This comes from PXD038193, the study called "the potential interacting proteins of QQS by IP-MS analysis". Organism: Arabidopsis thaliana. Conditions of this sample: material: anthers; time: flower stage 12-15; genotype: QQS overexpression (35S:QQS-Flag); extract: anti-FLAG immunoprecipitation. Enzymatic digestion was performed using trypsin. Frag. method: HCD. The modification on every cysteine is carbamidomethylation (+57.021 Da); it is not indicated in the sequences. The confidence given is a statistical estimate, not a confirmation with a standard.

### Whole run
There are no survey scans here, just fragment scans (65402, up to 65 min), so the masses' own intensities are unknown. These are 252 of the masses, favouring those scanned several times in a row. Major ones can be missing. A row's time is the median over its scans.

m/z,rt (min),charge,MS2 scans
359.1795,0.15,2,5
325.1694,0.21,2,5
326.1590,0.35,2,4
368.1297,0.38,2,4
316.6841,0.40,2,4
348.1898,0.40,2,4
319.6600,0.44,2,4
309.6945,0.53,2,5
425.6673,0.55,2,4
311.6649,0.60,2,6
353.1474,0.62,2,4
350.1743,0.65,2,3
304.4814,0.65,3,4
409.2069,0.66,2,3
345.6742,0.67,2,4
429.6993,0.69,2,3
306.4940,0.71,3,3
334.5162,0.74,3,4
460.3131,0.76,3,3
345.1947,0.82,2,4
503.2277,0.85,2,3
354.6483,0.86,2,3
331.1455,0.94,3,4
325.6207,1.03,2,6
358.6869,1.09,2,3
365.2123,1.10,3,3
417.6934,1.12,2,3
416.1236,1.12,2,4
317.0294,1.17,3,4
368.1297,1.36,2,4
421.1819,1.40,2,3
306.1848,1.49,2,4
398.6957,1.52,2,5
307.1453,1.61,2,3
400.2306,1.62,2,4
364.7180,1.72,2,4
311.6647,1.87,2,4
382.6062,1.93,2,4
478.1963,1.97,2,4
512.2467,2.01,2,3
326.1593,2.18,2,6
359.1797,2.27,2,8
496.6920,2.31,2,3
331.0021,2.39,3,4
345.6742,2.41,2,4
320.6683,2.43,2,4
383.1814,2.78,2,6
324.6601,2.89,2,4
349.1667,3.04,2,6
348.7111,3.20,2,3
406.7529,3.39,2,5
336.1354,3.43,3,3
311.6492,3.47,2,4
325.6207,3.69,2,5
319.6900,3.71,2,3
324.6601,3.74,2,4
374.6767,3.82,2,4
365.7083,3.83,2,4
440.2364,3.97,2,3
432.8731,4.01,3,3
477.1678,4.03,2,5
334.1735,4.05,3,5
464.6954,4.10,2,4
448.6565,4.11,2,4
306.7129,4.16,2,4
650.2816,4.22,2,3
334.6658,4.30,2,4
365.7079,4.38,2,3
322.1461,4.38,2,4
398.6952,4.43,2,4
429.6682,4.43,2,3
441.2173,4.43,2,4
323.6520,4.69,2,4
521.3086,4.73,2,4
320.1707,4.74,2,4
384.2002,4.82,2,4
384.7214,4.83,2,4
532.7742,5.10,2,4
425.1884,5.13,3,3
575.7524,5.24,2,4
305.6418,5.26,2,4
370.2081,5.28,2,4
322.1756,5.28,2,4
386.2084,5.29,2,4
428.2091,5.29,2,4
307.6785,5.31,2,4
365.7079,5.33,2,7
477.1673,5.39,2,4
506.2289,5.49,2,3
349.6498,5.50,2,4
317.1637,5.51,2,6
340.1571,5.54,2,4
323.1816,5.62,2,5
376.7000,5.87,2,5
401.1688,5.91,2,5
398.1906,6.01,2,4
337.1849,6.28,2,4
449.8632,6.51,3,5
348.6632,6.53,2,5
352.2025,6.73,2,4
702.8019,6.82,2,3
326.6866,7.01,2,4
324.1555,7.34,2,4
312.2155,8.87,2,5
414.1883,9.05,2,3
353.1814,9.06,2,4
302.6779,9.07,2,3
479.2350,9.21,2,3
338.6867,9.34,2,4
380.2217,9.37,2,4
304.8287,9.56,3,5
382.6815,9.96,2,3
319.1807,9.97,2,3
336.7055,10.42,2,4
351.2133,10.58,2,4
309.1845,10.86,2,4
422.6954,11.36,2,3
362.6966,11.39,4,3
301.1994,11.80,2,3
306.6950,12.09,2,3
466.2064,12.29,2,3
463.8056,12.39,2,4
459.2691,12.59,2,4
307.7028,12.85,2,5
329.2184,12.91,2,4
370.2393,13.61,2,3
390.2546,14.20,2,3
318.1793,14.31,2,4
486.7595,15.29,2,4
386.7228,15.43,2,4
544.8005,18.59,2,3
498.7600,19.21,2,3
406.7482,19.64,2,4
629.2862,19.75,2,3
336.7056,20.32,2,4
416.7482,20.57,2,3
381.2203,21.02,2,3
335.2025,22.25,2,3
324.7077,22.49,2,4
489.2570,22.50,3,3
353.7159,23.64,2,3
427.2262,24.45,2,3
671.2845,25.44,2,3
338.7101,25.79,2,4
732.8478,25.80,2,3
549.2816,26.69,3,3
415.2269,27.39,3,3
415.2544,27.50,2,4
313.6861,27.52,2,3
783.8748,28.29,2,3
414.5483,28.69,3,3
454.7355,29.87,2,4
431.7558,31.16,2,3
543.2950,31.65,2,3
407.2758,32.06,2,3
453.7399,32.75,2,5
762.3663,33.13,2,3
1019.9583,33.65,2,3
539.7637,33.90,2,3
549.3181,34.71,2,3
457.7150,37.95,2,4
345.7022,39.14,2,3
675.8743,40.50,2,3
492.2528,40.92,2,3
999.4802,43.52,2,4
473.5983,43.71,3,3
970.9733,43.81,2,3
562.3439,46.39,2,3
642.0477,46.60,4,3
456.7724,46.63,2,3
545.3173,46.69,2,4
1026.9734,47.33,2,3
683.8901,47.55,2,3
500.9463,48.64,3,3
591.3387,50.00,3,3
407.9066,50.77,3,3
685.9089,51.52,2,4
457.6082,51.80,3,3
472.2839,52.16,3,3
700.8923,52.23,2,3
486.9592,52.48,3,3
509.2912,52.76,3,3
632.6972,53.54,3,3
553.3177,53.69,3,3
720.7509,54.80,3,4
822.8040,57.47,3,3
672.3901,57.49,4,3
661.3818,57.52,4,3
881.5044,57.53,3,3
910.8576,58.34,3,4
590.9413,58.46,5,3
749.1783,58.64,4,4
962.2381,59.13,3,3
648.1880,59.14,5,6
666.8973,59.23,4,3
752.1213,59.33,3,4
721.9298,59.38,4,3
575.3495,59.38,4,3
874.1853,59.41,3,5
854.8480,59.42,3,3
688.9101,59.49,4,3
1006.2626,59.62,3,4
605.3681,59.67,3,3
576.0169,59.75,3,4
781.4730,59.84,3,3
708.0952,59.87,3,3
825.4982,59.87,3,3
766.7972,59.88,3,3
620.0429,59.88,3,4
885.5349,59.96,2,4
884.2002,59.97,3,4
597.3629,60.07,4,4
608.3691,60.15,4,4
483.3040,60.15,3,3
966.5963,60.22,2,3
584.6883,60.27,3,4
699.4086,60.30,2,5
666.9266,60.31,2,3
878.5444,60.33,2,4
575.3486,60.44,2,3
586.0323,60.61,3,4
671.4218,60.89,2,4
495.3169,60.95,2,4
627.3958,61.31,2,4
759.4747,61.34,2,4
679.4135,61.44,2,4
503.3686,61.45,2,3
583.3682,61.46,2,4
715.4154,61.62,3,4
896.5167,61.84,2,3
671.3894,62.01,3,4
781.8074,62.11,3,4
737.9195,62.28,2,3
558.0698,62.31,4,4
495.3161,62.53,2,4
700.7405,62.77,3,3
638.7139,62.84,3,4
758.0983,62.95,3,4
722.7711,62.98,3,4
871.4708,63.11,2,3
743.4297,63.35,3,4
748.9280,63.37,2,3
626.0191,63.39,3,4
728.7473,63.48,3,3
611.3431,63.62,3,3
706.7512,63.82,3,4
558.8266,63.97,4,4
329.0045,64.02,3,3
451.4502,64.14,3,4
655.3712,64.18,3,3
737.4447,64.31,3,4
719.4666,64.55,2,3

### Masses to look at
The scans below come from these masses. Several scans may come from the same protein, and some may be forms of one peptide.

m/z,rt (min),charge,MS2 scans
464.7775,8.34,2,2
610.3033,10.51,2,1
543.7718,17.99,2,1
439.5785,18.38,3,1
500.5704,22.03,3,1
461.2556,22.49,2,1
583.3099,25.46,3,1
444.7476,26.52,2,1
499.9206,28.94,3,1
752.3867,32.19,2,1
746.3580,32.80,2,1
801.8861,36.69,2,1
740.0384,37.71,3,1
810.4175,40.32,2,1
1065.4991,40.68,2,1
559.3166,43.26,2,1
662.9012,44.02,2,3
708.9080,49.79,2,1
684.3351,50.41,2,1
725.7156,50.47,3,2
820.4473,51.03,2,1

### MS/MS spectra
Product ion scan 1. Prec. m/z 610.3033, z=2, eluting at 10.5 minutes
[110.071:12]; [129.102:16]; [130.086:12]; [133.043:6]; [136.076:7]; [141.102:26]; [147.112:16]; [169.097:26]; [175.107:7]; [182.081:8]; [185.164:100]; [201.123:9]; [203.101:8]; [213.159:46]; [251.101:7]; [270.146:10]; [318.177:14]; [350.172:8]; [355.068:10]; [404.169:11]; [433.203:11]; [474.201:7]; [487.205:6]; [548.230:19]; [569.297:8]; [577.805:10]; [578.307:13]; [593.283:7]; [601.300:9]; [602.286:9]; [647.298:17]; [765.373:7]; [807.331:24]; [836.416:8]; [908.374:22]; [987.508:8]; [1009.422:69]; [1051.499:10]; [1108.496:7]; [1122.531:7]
Best candidate: PATNAELM[Oxidation]ASAK - 99%
Matched peaks: 129.102 y1-H2O, 130.086 y1-NH3, 141.102 a2, 147.112 y1, 169.097 b2, 201.123 y2-NH3, 270.146 b3, 601.300 precursor-H2O++, 765.373 y7, 836.416 y8, 987.508 y10-CH4SO, 1051.499 y10, 1122.531 y11

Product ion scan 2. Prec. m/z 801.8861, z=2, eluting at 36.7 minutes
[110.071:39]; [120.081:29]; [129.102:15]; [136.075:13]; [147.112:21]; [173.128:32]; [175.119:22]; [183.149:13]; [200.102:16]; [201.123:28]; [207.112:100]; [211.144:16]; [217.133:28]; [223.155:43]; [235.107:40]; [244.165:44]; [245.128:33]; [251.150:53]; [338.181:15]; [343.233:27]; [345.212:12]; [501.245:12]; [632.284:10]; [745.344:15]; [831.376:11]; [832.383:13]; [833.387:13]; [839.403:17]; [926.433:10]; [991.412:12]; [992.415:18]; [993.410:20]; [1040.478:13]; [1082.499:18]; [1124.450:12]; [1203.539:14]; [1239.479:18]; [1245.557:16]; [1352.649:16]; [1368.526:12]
Best candidate: IPFYGSYTESDPVK - 90%
Matched peaks: 120.081 imm. F, 129.102 y1-H2O, 136.075 imm. Y, 147.112 y1, 183.149 a2, 211.144 b2, 343.233 y3, 745.344 y13++, 1040.478 b9-H2O, 1082.499 y10, 1245.557 y11
Probable second peptide in the scan: SFEDMCAQMYYR, 2+, precursor 800.81. Ions: 175.119 y1, 235.107 b2, 338.181 y2, 501.245 y3, 632.284 y4, 831.376 y6, 991.412 y7

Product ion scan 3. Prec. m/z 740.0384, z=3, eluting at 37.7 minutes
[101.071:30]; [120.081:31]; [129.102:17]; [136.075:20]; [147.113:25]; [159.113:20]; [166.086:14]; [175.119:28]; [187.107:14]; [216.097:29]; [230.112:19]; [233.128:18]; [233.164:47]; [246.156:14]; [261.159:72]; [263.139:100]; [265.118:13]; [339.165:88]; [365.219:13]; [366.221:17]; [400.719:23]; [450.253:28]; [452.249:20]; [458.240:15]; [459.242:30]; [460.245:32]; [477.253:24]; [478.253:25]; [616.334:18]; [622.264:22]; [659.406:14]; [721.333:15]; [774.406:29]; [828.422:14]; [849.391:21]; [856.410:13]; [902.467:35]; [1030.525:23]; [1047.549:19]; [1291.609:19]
Best candidate: PYDKPNIVTGANVQVCWEK - 90%
Matched peaks: 101.071 imm. Q, 129.102 y1-H2O, 136.075 imm. Y, 147.113 y1, 233.128 a2, 622.264 y4, 721.333 y5, 828.422 b7, 849.391 y6, 1291.609 y11

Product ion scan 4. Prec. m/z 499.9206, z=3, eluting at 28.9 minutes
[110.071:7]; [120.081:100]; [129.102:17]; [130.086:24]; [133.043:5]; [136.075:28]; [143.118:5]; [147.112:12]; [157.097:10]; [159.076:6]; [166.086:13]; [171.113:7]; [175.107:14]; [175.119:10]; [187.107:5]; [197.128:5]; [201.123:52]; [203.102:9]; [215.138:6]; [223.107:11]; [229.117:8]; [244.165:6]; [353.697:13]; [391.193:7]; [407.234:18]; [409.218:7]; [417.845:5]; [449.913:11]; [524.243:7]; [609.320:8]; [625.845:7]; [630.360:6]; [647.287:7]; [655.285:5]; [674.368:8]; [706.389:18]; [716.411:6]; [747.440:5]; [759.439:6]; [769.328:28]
Best candidate: GYKPALVCADTFR - 45%
Matched peaks: 120.081 imm. F, 133.043 imm. C(cam), 136.075 imm. Y, 175.119 y1, 630.360 b6, 769.328 y6

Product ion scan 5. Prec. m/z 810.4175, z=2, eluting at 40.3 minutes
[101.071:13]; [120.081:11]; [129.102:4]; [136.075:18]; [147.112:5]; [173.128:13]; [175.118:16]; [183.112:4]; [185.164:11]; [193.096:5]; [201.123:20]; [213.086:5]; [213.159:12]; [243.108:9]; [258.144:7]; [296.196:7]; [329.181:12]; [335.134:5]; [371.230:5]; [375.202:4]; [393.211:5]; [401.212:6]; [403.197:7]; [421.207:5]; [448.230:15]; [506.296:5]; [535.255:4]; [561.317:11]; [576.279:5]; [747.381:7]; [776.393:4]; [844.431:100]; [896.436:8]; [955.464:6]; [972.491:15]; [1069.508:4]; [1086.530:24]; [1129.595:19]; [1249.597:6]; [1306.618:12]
Best candidate: LSLGYNQPGEICIR - 99%
Matched peaks: 101.071 imm. Q, 136.075 imm. Y, 173.128 a2, 175.118 y1, 183.112 b2-H2O, 201.123 b2, 243.108 internal-NQ, 258.144 internal-SLG, 296.196 b3-H2O, 335.134 internal-GYN, 371.230 b4, 421.207 internal-SLGY, 448.230 y3, 535.255 y9-NH3++, 561.317 y4, 747.381 y6, 776.393 b7, 844.431 y7, 955.464 y8-NH3, 972.491 y8, 1069.508 y9-NH3, 1086.530 y9, 1249.597 y10, 1306.618 y11

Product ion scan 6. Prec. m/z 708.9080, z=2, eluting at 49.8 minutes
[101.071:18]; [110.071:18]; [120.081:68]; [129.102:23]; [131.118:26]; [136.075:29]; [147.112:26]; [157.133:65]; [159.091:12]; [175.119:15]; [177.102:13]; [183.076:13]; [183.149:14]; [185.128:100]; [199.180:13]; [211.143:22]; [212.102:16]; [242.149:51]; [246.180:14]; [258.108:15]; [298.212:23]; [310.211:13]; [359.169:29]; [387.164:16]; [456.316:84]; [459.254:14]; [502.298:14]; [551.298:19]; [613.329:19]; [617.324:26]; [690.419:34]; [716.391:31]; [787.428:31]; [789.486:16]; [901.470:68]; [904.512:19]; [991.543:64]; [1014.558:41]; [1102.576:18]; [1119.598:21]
Best candidate: ALLQSDVSFPLVK - 99%
Matched peaks: 101.071 imm. Q, 120.081 imm. F, 129.102 y1-H2O, 147.112 y1, 157.133 a2, 183.149 internal-PL-CO, 185.128 b2, 211.143 internal-PL, 242.149 internal-LQ, 246.180 y2, 298.212 b3, 310.211 internal-PLV, 456.316 y4, 551.298 y10-H2O++, 690.419 y6, 789.486 y7, 904.512 y8, 991.543 y9, 1102.576 y10-NH3, 1119.598 y10
Probable second peptide in the scan: EAGFLNAVDEVVR, 2+, precursor 709.87. Ions: 175.119 y1, 258.108 b3, 502.298 y4, 617.324 y5, 716.391 y6, 787.428 y7, 901.470 y8, 1014.558 y9

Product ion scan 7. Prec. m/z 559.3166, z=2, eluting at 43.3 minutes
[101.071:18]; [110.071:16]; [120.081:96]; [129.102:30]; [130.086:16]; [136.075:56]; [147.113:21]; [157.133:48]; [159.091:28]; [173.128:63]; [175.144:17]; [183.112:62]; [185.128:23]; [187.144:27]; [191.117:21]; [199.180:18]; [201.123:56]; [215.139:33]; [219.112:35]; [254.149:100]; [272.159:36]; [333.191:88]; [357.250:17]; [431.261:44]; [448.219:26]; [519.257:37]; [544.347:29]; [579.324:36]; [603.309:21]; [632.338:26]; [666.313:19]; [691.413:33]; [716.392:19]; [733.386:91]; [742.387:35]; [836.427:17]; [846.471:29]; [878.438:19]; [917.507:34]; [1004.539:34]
Best candidate: LSAITIADWK - 99%
Matched peaks: 129.102 y1-H2O, 130.086 y1-NH3, 147.113 y1, 157.133 internal-AI-CO, 159.091 imm. W, 173.128 a2, 183.112 b2-H2O, 185.128 internal-AI, 187.144 internal-IT-CO, 201.123 b2, 215.139 internal-IT, 254.149 b3-H2O, 272.159 b3, 333.191 y2, 448.219 y3, 519.257 y4, 632.338 y5, 733.386 y6, 846.471 y7, 917.507 y8, 1004.539 y9

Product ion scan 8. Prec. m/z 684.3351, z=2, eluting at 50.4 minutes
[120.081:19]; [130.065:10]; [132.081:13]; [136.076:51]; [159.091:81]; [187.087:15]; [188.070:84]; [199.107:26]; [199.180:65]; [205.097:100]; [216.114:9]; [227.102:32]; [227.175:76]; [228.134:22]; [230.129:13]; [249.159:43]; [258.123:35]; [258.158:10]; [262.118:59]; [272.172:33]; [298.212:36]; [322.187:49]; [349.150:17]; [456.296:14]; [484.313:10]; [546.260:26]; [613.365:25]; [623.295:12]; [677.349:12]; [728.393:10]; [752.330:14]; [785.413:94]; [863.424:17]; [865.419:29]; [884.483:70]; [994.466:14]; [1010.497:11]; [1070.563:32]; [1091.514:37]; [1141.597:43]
Best candidate: IYPELEWDFR - 60%; or LYPELEWDFR - 35%
These differ only by I and L, which have the same mass.
Matched peaks for the leading candidate: 120.081 imm. F, 136.076 imm. Y, 159.091 imm. W, 249.159 a2, 322.187 y2, 546.260 y8++, 623.295 y4, 752.330 y5, 865.419 y6, 994.466 y7, 1091.514 y8

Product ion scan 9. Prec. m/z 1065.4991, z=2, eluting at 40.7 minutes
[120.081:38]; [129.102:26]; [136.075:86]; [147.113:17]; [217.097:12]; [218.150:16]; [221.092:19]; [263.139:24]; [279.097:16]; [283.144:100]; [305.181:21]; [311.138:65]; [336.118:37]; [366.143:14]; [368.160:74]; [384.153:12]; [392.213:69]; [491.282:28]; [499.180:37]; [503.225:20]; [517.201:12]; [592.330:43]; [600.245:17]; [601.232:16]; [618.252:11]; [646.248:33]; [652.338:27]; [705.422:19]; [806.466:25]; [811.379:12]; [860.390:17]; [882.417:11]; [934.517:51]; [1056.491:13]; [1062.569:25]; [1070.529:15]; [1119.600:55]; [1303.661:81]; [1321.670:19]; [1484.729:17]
Best candidate: KNEETGWNTPIHVDAASGGF - 60%
Matched peaks: 120.081 imm. F, 811.379 b14++, 860.390 y9, 882.417 b16++, 1056.491 precursor-H2O++, 1070.529 y11

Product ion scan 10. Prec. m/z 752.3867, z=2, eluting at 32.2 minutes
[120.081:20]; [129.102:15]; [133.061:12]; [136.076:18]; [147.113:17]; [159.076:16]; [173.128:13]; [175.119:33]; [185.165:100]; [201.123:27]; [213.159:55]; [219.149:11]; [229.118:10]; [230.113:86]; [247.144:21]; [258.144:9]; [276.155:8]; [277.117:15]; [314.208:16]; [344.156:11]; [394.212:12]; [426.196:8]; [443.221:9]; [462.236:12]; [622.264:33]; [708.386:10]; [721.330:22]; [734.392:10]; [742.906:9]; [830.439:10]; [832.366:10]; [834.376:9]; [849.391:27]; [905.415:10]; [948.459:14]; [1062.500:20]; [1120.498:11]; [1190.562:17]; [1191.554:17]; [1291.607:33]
Against scan 3, this peptide measures about 714.33 Da lighter. The peaks in common include scan 3's y1, y4, y5, y6 and y11.
Best candidate: IVTGANVQVCWEK - 99%
Matched peaks: 129.102 y1-H2O, 147.113 y1, 159.076 internal-TG, 173.128 internal-VT-CO, 185.165 a2, 201.123 internal-VT, 213.159 b2, 230.113 internal-TGA, 258.144 y2-H2O, 276.155 y2, 314.208 b3, 344.156 internal-TGAN, 462.236 y3, 622.264 y4, 721.330 y5, 832.366 y6-NH3, 849.391 y6, 948.459 y7, 1062.500 y8, 1190.562 y10, 1291.607 y11

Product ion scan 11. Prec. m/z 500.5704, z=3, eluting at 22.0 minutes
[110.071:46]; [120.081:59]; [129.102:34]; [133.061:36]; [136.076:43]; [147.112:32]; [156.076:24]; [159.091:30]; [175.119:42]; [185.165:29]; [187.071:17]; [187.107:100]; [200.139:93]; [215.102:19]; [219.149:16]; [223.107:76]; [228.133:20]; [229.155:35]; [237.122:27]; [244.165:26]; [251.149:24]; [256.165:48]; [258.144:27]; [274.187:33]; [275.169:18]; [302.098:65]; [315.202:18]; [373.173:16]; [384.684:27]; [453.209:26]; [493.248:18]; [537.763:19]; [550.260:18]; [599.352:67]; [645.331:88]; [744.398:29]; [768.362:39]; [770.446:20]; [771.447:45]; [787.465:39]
Best candidate: SYTYGETHLICR - 60%
Matched peaks: 110.071 imm. H, 136.076 imm. Y, 175.119 y1, 223.107 a2, 493.248 y8++

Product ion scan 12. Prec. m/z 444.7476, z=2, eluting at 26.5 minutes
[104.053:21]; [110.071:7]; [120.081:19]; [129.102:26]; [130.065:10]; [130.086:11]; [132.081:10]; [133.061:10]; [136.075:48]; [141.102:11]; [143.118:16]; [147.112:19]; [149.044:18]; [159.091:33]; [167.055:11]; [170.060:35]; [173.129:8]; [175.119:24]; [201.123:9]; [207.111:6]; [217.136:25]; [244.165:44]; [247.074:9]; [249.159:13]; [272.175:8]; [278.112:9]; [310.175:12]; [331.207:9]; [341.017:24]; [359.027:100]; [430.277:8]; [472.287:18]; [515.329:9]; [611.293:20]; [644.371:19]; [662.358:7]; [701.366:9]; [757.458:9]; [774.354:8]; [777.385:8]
Best candidate: MDVVSIPK - 99%
Matched peaks: 104.053 imm. M, 129.102 y1-H2O, 130.086 y1-NH3, 147.112 y1, 244.165 y2, 247.074 b2, 272.175 y5++

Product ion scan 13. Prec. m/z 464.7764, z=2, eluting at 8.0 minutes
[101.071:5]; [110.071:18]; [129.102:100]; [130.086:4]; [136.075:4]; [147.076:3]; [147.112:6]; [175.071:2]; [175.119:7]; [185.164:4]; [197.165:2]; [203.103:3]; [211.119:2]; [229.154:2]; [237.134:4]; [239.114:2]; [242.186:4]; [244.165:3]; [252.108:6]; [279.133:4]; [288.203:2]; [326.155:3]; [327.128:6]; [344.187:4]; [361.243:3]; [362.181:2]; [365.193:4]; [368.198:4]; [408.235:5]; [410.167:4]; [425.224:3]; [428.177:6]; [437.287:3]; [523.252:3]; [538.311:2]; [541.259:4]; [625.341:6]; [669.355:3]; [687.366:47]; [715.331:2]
Best candidate: IKPNDTIK - 98%
Matched peaks: 129.102 y1-H2O, 130.086 y1-NH3, 147.112 y1, 242.186 b2, 327.128 internal-PND, 344.187 y6++, 361.243 y3, 408.235 y7++, 428.177 internal-PNDT, 541.259 internal-PNDTI, 669.355 b6, 687.366 y6

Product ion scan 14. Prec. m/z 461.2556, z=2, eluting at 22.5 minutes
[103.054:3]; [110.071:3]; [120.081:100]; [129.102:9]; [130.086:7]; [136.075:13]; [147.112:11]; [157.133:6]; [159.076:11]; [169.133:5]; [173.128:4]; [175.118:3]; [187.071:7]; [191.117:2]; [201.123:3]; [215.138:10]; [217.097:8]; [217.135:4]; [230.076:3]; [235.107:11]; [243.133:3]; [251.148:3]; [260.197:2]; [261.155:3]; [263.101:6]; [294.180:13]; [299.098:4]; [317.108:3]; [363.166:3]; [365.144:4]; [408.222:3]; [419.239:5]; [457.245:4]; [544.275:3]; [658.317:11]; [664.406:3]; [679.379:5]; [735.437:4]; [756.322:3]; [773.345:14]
Best candidate: DAAYQIIK - 95%
Matched peaks: 129.102 y1-H2O, 130.086 y1-NH3, 136.075 imm. Y, 147.112 y1, 159.076 a2, 187.071 b2, 260.197 y2, 664.406 y5, 735.437 y6

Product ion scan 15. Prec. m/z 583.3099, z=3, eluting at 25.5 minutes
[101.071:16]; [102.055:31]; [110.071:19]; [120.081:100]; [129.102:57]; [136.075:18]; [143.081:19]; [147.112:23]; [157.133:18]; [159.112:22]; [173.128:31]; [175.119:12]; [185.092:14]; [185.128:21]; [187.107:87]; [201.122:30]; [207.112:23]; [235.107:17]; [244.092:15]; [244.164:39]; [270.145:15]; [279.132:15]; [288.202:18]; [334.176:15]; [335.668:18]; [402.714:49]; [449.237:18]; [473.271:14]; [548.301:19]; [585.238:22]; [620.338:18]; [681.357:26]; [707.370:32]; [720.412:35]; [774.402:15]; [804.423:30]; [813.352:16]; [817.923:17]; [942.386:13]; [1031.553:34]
Best candidate: LSSVSDKPCLIVGSTGK - 90%
Matched peaks: 129.102 y1-H2O, 147.112 y1, 173.128 a2, 187.107 y2-NH3, 201.122 b2, 270.145 b3-H2O, 449.237 y5, 548.301 y6, 681.357 y13++, 774.402 y15++, 817.923 y16++, 1031.553 y10

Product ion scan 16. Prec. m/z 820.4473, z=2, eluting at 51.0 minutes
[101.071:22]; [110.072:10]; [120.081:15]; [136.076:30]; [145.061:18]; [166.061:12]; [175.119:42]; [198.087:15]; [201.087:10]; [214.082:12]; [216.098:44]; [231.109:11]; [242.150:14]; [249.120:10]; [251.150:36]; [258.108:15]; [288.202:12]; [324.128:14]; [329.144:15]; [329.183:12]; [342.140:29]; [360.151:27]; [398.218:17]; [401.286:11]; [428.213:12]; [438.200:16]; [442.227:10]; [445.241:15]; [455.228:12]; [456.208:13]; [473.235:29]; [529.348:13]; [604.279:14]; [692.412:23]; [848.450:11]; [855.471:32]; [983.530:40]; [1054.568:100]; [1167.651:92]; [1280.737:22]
Best candidate: GSSQIIAQYYQLIR - 99%
Matched peaks: 101.071 imm. Q, 136.076 imm. Y, 145.061 b2, 175.119 y1, 198.087 internal-SQ-H2O, 214.082 b3-H2O, 216.098 internal-SQ, 242.150 internal-QI, 288.202 y2, 329.183 internal-SQI, 342.140 b4-H2O, 360.151 b4, 401.286 y3, 445.241 a5, 455.228 b5-H2O, 456.208 b5-NH3, 473.235 b5, 529.348 y4, 692.412 y5, 855.471 y6, 983.530 y7, 1054.568 y8, 1167.651 y9, 1280.737 y10

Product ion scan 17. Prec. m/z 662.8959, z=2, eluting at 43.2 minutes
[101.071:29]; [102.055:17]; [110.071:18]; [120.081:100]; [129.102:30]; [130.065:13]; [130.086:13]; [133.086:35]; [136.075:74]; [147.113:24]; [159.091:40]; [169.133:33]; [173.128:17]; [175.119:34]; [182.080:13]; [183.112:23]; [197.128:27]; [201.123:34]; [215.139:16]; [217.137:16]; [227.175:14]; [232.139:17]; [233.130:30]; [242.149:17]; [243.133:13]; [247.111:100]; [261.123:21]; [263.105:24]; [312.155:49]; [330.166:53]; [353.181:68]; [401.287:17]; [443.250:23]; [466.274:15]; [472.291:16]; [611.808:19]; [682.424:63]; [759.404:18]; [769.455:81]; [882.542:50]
Best candidate: LSEILSPIPTVR - 99%
Matched peaks: 102.055 imm. E, 173.128 a2, 175.119 y1, 183.112 b2-H2O, 201.123 b2, 312.155 b3-H2O, 330.166 b3, 443.250 b4, 472.291 y4, 682.424 y6, 769.455 y7, 882.542 y8

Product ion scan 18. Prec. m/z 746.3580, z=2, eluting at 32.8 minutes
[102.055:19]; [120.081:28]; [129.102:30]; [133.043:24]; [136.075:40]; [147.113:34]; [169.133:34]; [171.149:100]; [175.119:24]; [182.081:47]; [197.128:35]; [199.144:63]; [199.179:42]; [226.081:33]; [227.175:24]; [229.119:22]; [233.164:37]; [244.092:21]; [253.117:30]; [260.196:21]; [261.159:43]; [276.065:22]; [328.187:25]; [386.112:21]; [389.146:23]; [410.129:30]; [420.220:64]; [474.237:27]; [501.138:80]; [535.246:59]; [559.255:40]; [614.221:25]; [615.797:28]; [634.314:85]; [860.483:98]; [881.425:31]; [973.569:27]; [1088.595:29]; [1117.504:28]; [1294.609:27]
Best candidate: ENCDLIIVDTSGR - 99%
Matched peaks: 102.055 a1, 133.043 imm. C(cam), 175.119 y1, 226.081 b2-H2O, 244.092 b2, 328.187 internal-IVD, 386.112 b3-H2O, 389.146 internal-CDL, 420.220 y4, 501.138 b4-H2O, 535.246 y5, 614.221 b5-H2O, 634.314 y6, 860.483 y8, 973.569 y9, 1088.595 y10

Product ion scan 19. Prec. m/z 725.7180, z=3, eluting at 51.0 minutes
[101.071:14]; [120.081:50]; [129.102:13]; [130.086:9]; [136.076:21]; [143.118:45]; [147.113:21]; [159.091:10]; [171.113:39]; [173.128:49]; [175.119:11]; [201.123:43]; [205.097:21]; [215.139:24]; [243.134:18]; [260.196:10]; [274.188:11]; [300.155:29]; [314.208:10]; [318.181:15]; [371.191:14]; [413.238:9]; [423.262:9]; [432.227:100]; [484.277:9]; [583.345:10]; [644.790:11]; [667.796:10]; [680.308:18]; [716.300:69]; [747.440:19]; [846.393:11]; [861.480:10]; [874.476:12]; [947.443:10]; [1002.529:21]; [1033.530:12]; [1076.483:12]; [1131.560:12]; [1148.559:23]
Best candidate: SLITSVAQQVDGDNPNLYLK - 90%
Matched peaks: 101.071 imm. Q, 129.102 y1-H2O, 130.086 y1-NH3, 136.076 imm. Y, 147.113 y1, 173.128 a2, 201.123 b2, 260.196 y2, 314.208 b3, 423.262 y3, 484.277 b5-H2O, 583.345 b6-H2O, 747.440 y6, 861.480 y7, 1033.530 y9, 1148.559 y10

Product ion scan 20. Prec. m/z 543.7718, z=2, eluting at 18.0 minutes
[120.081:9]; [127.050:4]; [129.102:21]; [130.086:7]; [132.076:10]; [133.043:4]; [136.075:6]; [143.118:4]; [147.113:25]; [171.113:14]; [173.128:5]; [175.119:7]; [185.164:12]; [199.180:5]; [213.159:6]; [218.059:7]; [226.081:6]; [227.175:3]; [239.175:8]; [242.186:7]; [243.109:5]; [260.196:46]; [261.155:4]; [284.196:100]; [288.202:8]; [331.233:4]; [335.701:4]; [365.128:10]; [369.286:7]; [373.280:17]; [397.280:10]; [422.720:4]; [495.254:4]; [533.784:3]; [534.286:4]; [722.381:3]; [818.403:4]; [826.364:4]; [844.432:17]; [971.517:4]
Compared with scan 5, this peptide measures about 533.29 Da lighter. Shared peaks include scan 5's y1 and y7. Shifted by that mass: that scan's b7 to 243.109 (b2 here).
Best candidate: NQPGEICIR - 90%
Matched peaks: 133.043 imm. C(cam), 175.119 y1, 226.081 b2-NH3, 243.109 b2, 288.202 y2, 422.720 y7++, 844.432 y7

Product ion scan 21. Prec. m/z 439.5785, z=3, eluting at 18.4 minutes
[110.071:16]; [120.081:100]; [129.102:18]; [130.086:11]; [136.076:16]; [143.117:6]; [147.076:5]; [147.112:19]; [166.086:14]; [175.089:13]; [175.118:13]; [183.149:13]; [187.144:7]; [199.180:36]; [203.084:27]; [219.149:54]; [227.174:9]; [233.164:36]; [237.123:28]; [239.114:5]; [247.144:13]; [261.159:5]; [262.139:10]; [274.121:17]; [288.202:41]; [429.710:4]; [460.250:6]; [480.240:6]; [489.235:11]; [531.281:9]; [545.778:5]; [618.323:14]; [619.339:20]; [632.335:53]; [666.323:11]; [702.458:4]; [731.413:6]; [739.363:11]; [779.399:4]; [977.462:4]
Best candidate: LIITHSQYVDK - 99%
Matched peaks: 110.071 imm. H, 129.102 y1-H2O, 130.086 y1-NH3, 136.076 imm. Y, 147.112 y1, 199.180 a2, 227.174 b2, 262.139 y2, 429.710 y7-H2O++, 489.235 y8++, 545.778 y9++, 739.363 y6, 977.462 y8

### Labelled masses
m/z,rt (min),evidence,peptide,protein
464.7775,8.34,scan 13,IKPNDTIK,RPS4A (or a close relative)
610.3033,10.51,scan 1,PATNAELM[Oxidation]ASAK,At1g13930 (or a close relative)
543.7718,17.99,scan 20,NQPGEICIR,4CL3 (or a close relative)
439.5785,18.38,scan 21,LIITHSQYVDK,4CL3
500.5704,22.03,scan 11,SYTYGETHLICR (uncertain),"4CL3, if the peptide is right"
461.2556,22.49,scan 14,DAAYQIIK,GAD2
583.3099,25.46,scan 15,LSSVSDKPCLIVGSTGK,4CL3
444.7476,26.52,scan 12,MDVVSIPK,RPS4A (or a close relative)
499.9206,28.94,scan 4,GYKPALVCADTFR (only a guess),"SRP-54C (or a close relative), if the peptide is right"
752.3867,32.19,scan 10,IVTGANVQVCWEK,GAD2 (or a close relative)
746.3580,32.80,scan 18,ENCDLIIVDTSGR,SRP-54C (or a close relative)
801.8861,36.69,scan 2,IPFYGSYTESDPVK,SRP-54C (or a close relative)
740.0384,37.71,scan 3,PYDKPNIVTGANVQVCWEK,GAD2 (or a close relative)
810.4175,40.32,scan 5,LSLGYNQPGEICIR,4CL3
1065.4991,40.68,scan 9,KNEETGWNTPIHVDAASGGF (uncertain),"GAD2, if the peptide is right"
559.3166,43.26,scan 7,LSAITIADWK,Leucine-rich repeat (LRR) family protein (Q9LT39)
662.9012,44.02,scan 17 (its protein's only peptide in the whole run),LSEILSPIPTVR,GPAT5 (rests on one peptide)
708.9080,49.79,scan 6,ALLQSDVSFPLVK,SRP-54C (or a close relative)
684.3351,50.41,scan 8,IYPELEWDFR (I or L uncertain),GAD2 (or a close relative)
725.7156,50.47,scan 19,SLITSVAQQVDGDNPNLYLK,4CL3
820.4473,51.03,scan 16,GSSQIIAQYYQLIR,GAD2

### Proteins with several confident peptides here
- Scans 2, 6 and 18: 3 peptides of Signal recognition particle subunit SRP54 3 (SRP-54C, P49967). These scans cover residues 38-50, 157-170 and 182-194 of its 495 residues. Each could also come from a close relative. Scan 4 may belong here too.
- Scans 3, 8, 10, 14 and 16: 5 peptides of Glutamate decarboxylase 2 (GAD2, Q42472). These scans cover residues 39-46, 150-168, 254-263 and 320-333 of its 494 residues. 3 of the peptides could also come from a close relative. Scan 9 may belong here too.
- Scans 5, 15, 19, 20 and 21: 5 peptides of 4-coumarate--CoA ligase 3 (4CL3, Q9S777). These scans cover residues 58-74, 150-160, 229-248 and 402-415 of its 561 residues. 1 of the peptides could also come from a close relative. Scan 11 may belong here too.
- Scans 12 and 13: 2 peptides of Small ribosomal subunit protein eS4z (RPS4A, Q93VH9). These scans cover residues 87-94 and 154-161 of its 261 residues. Each could also come from a close relative.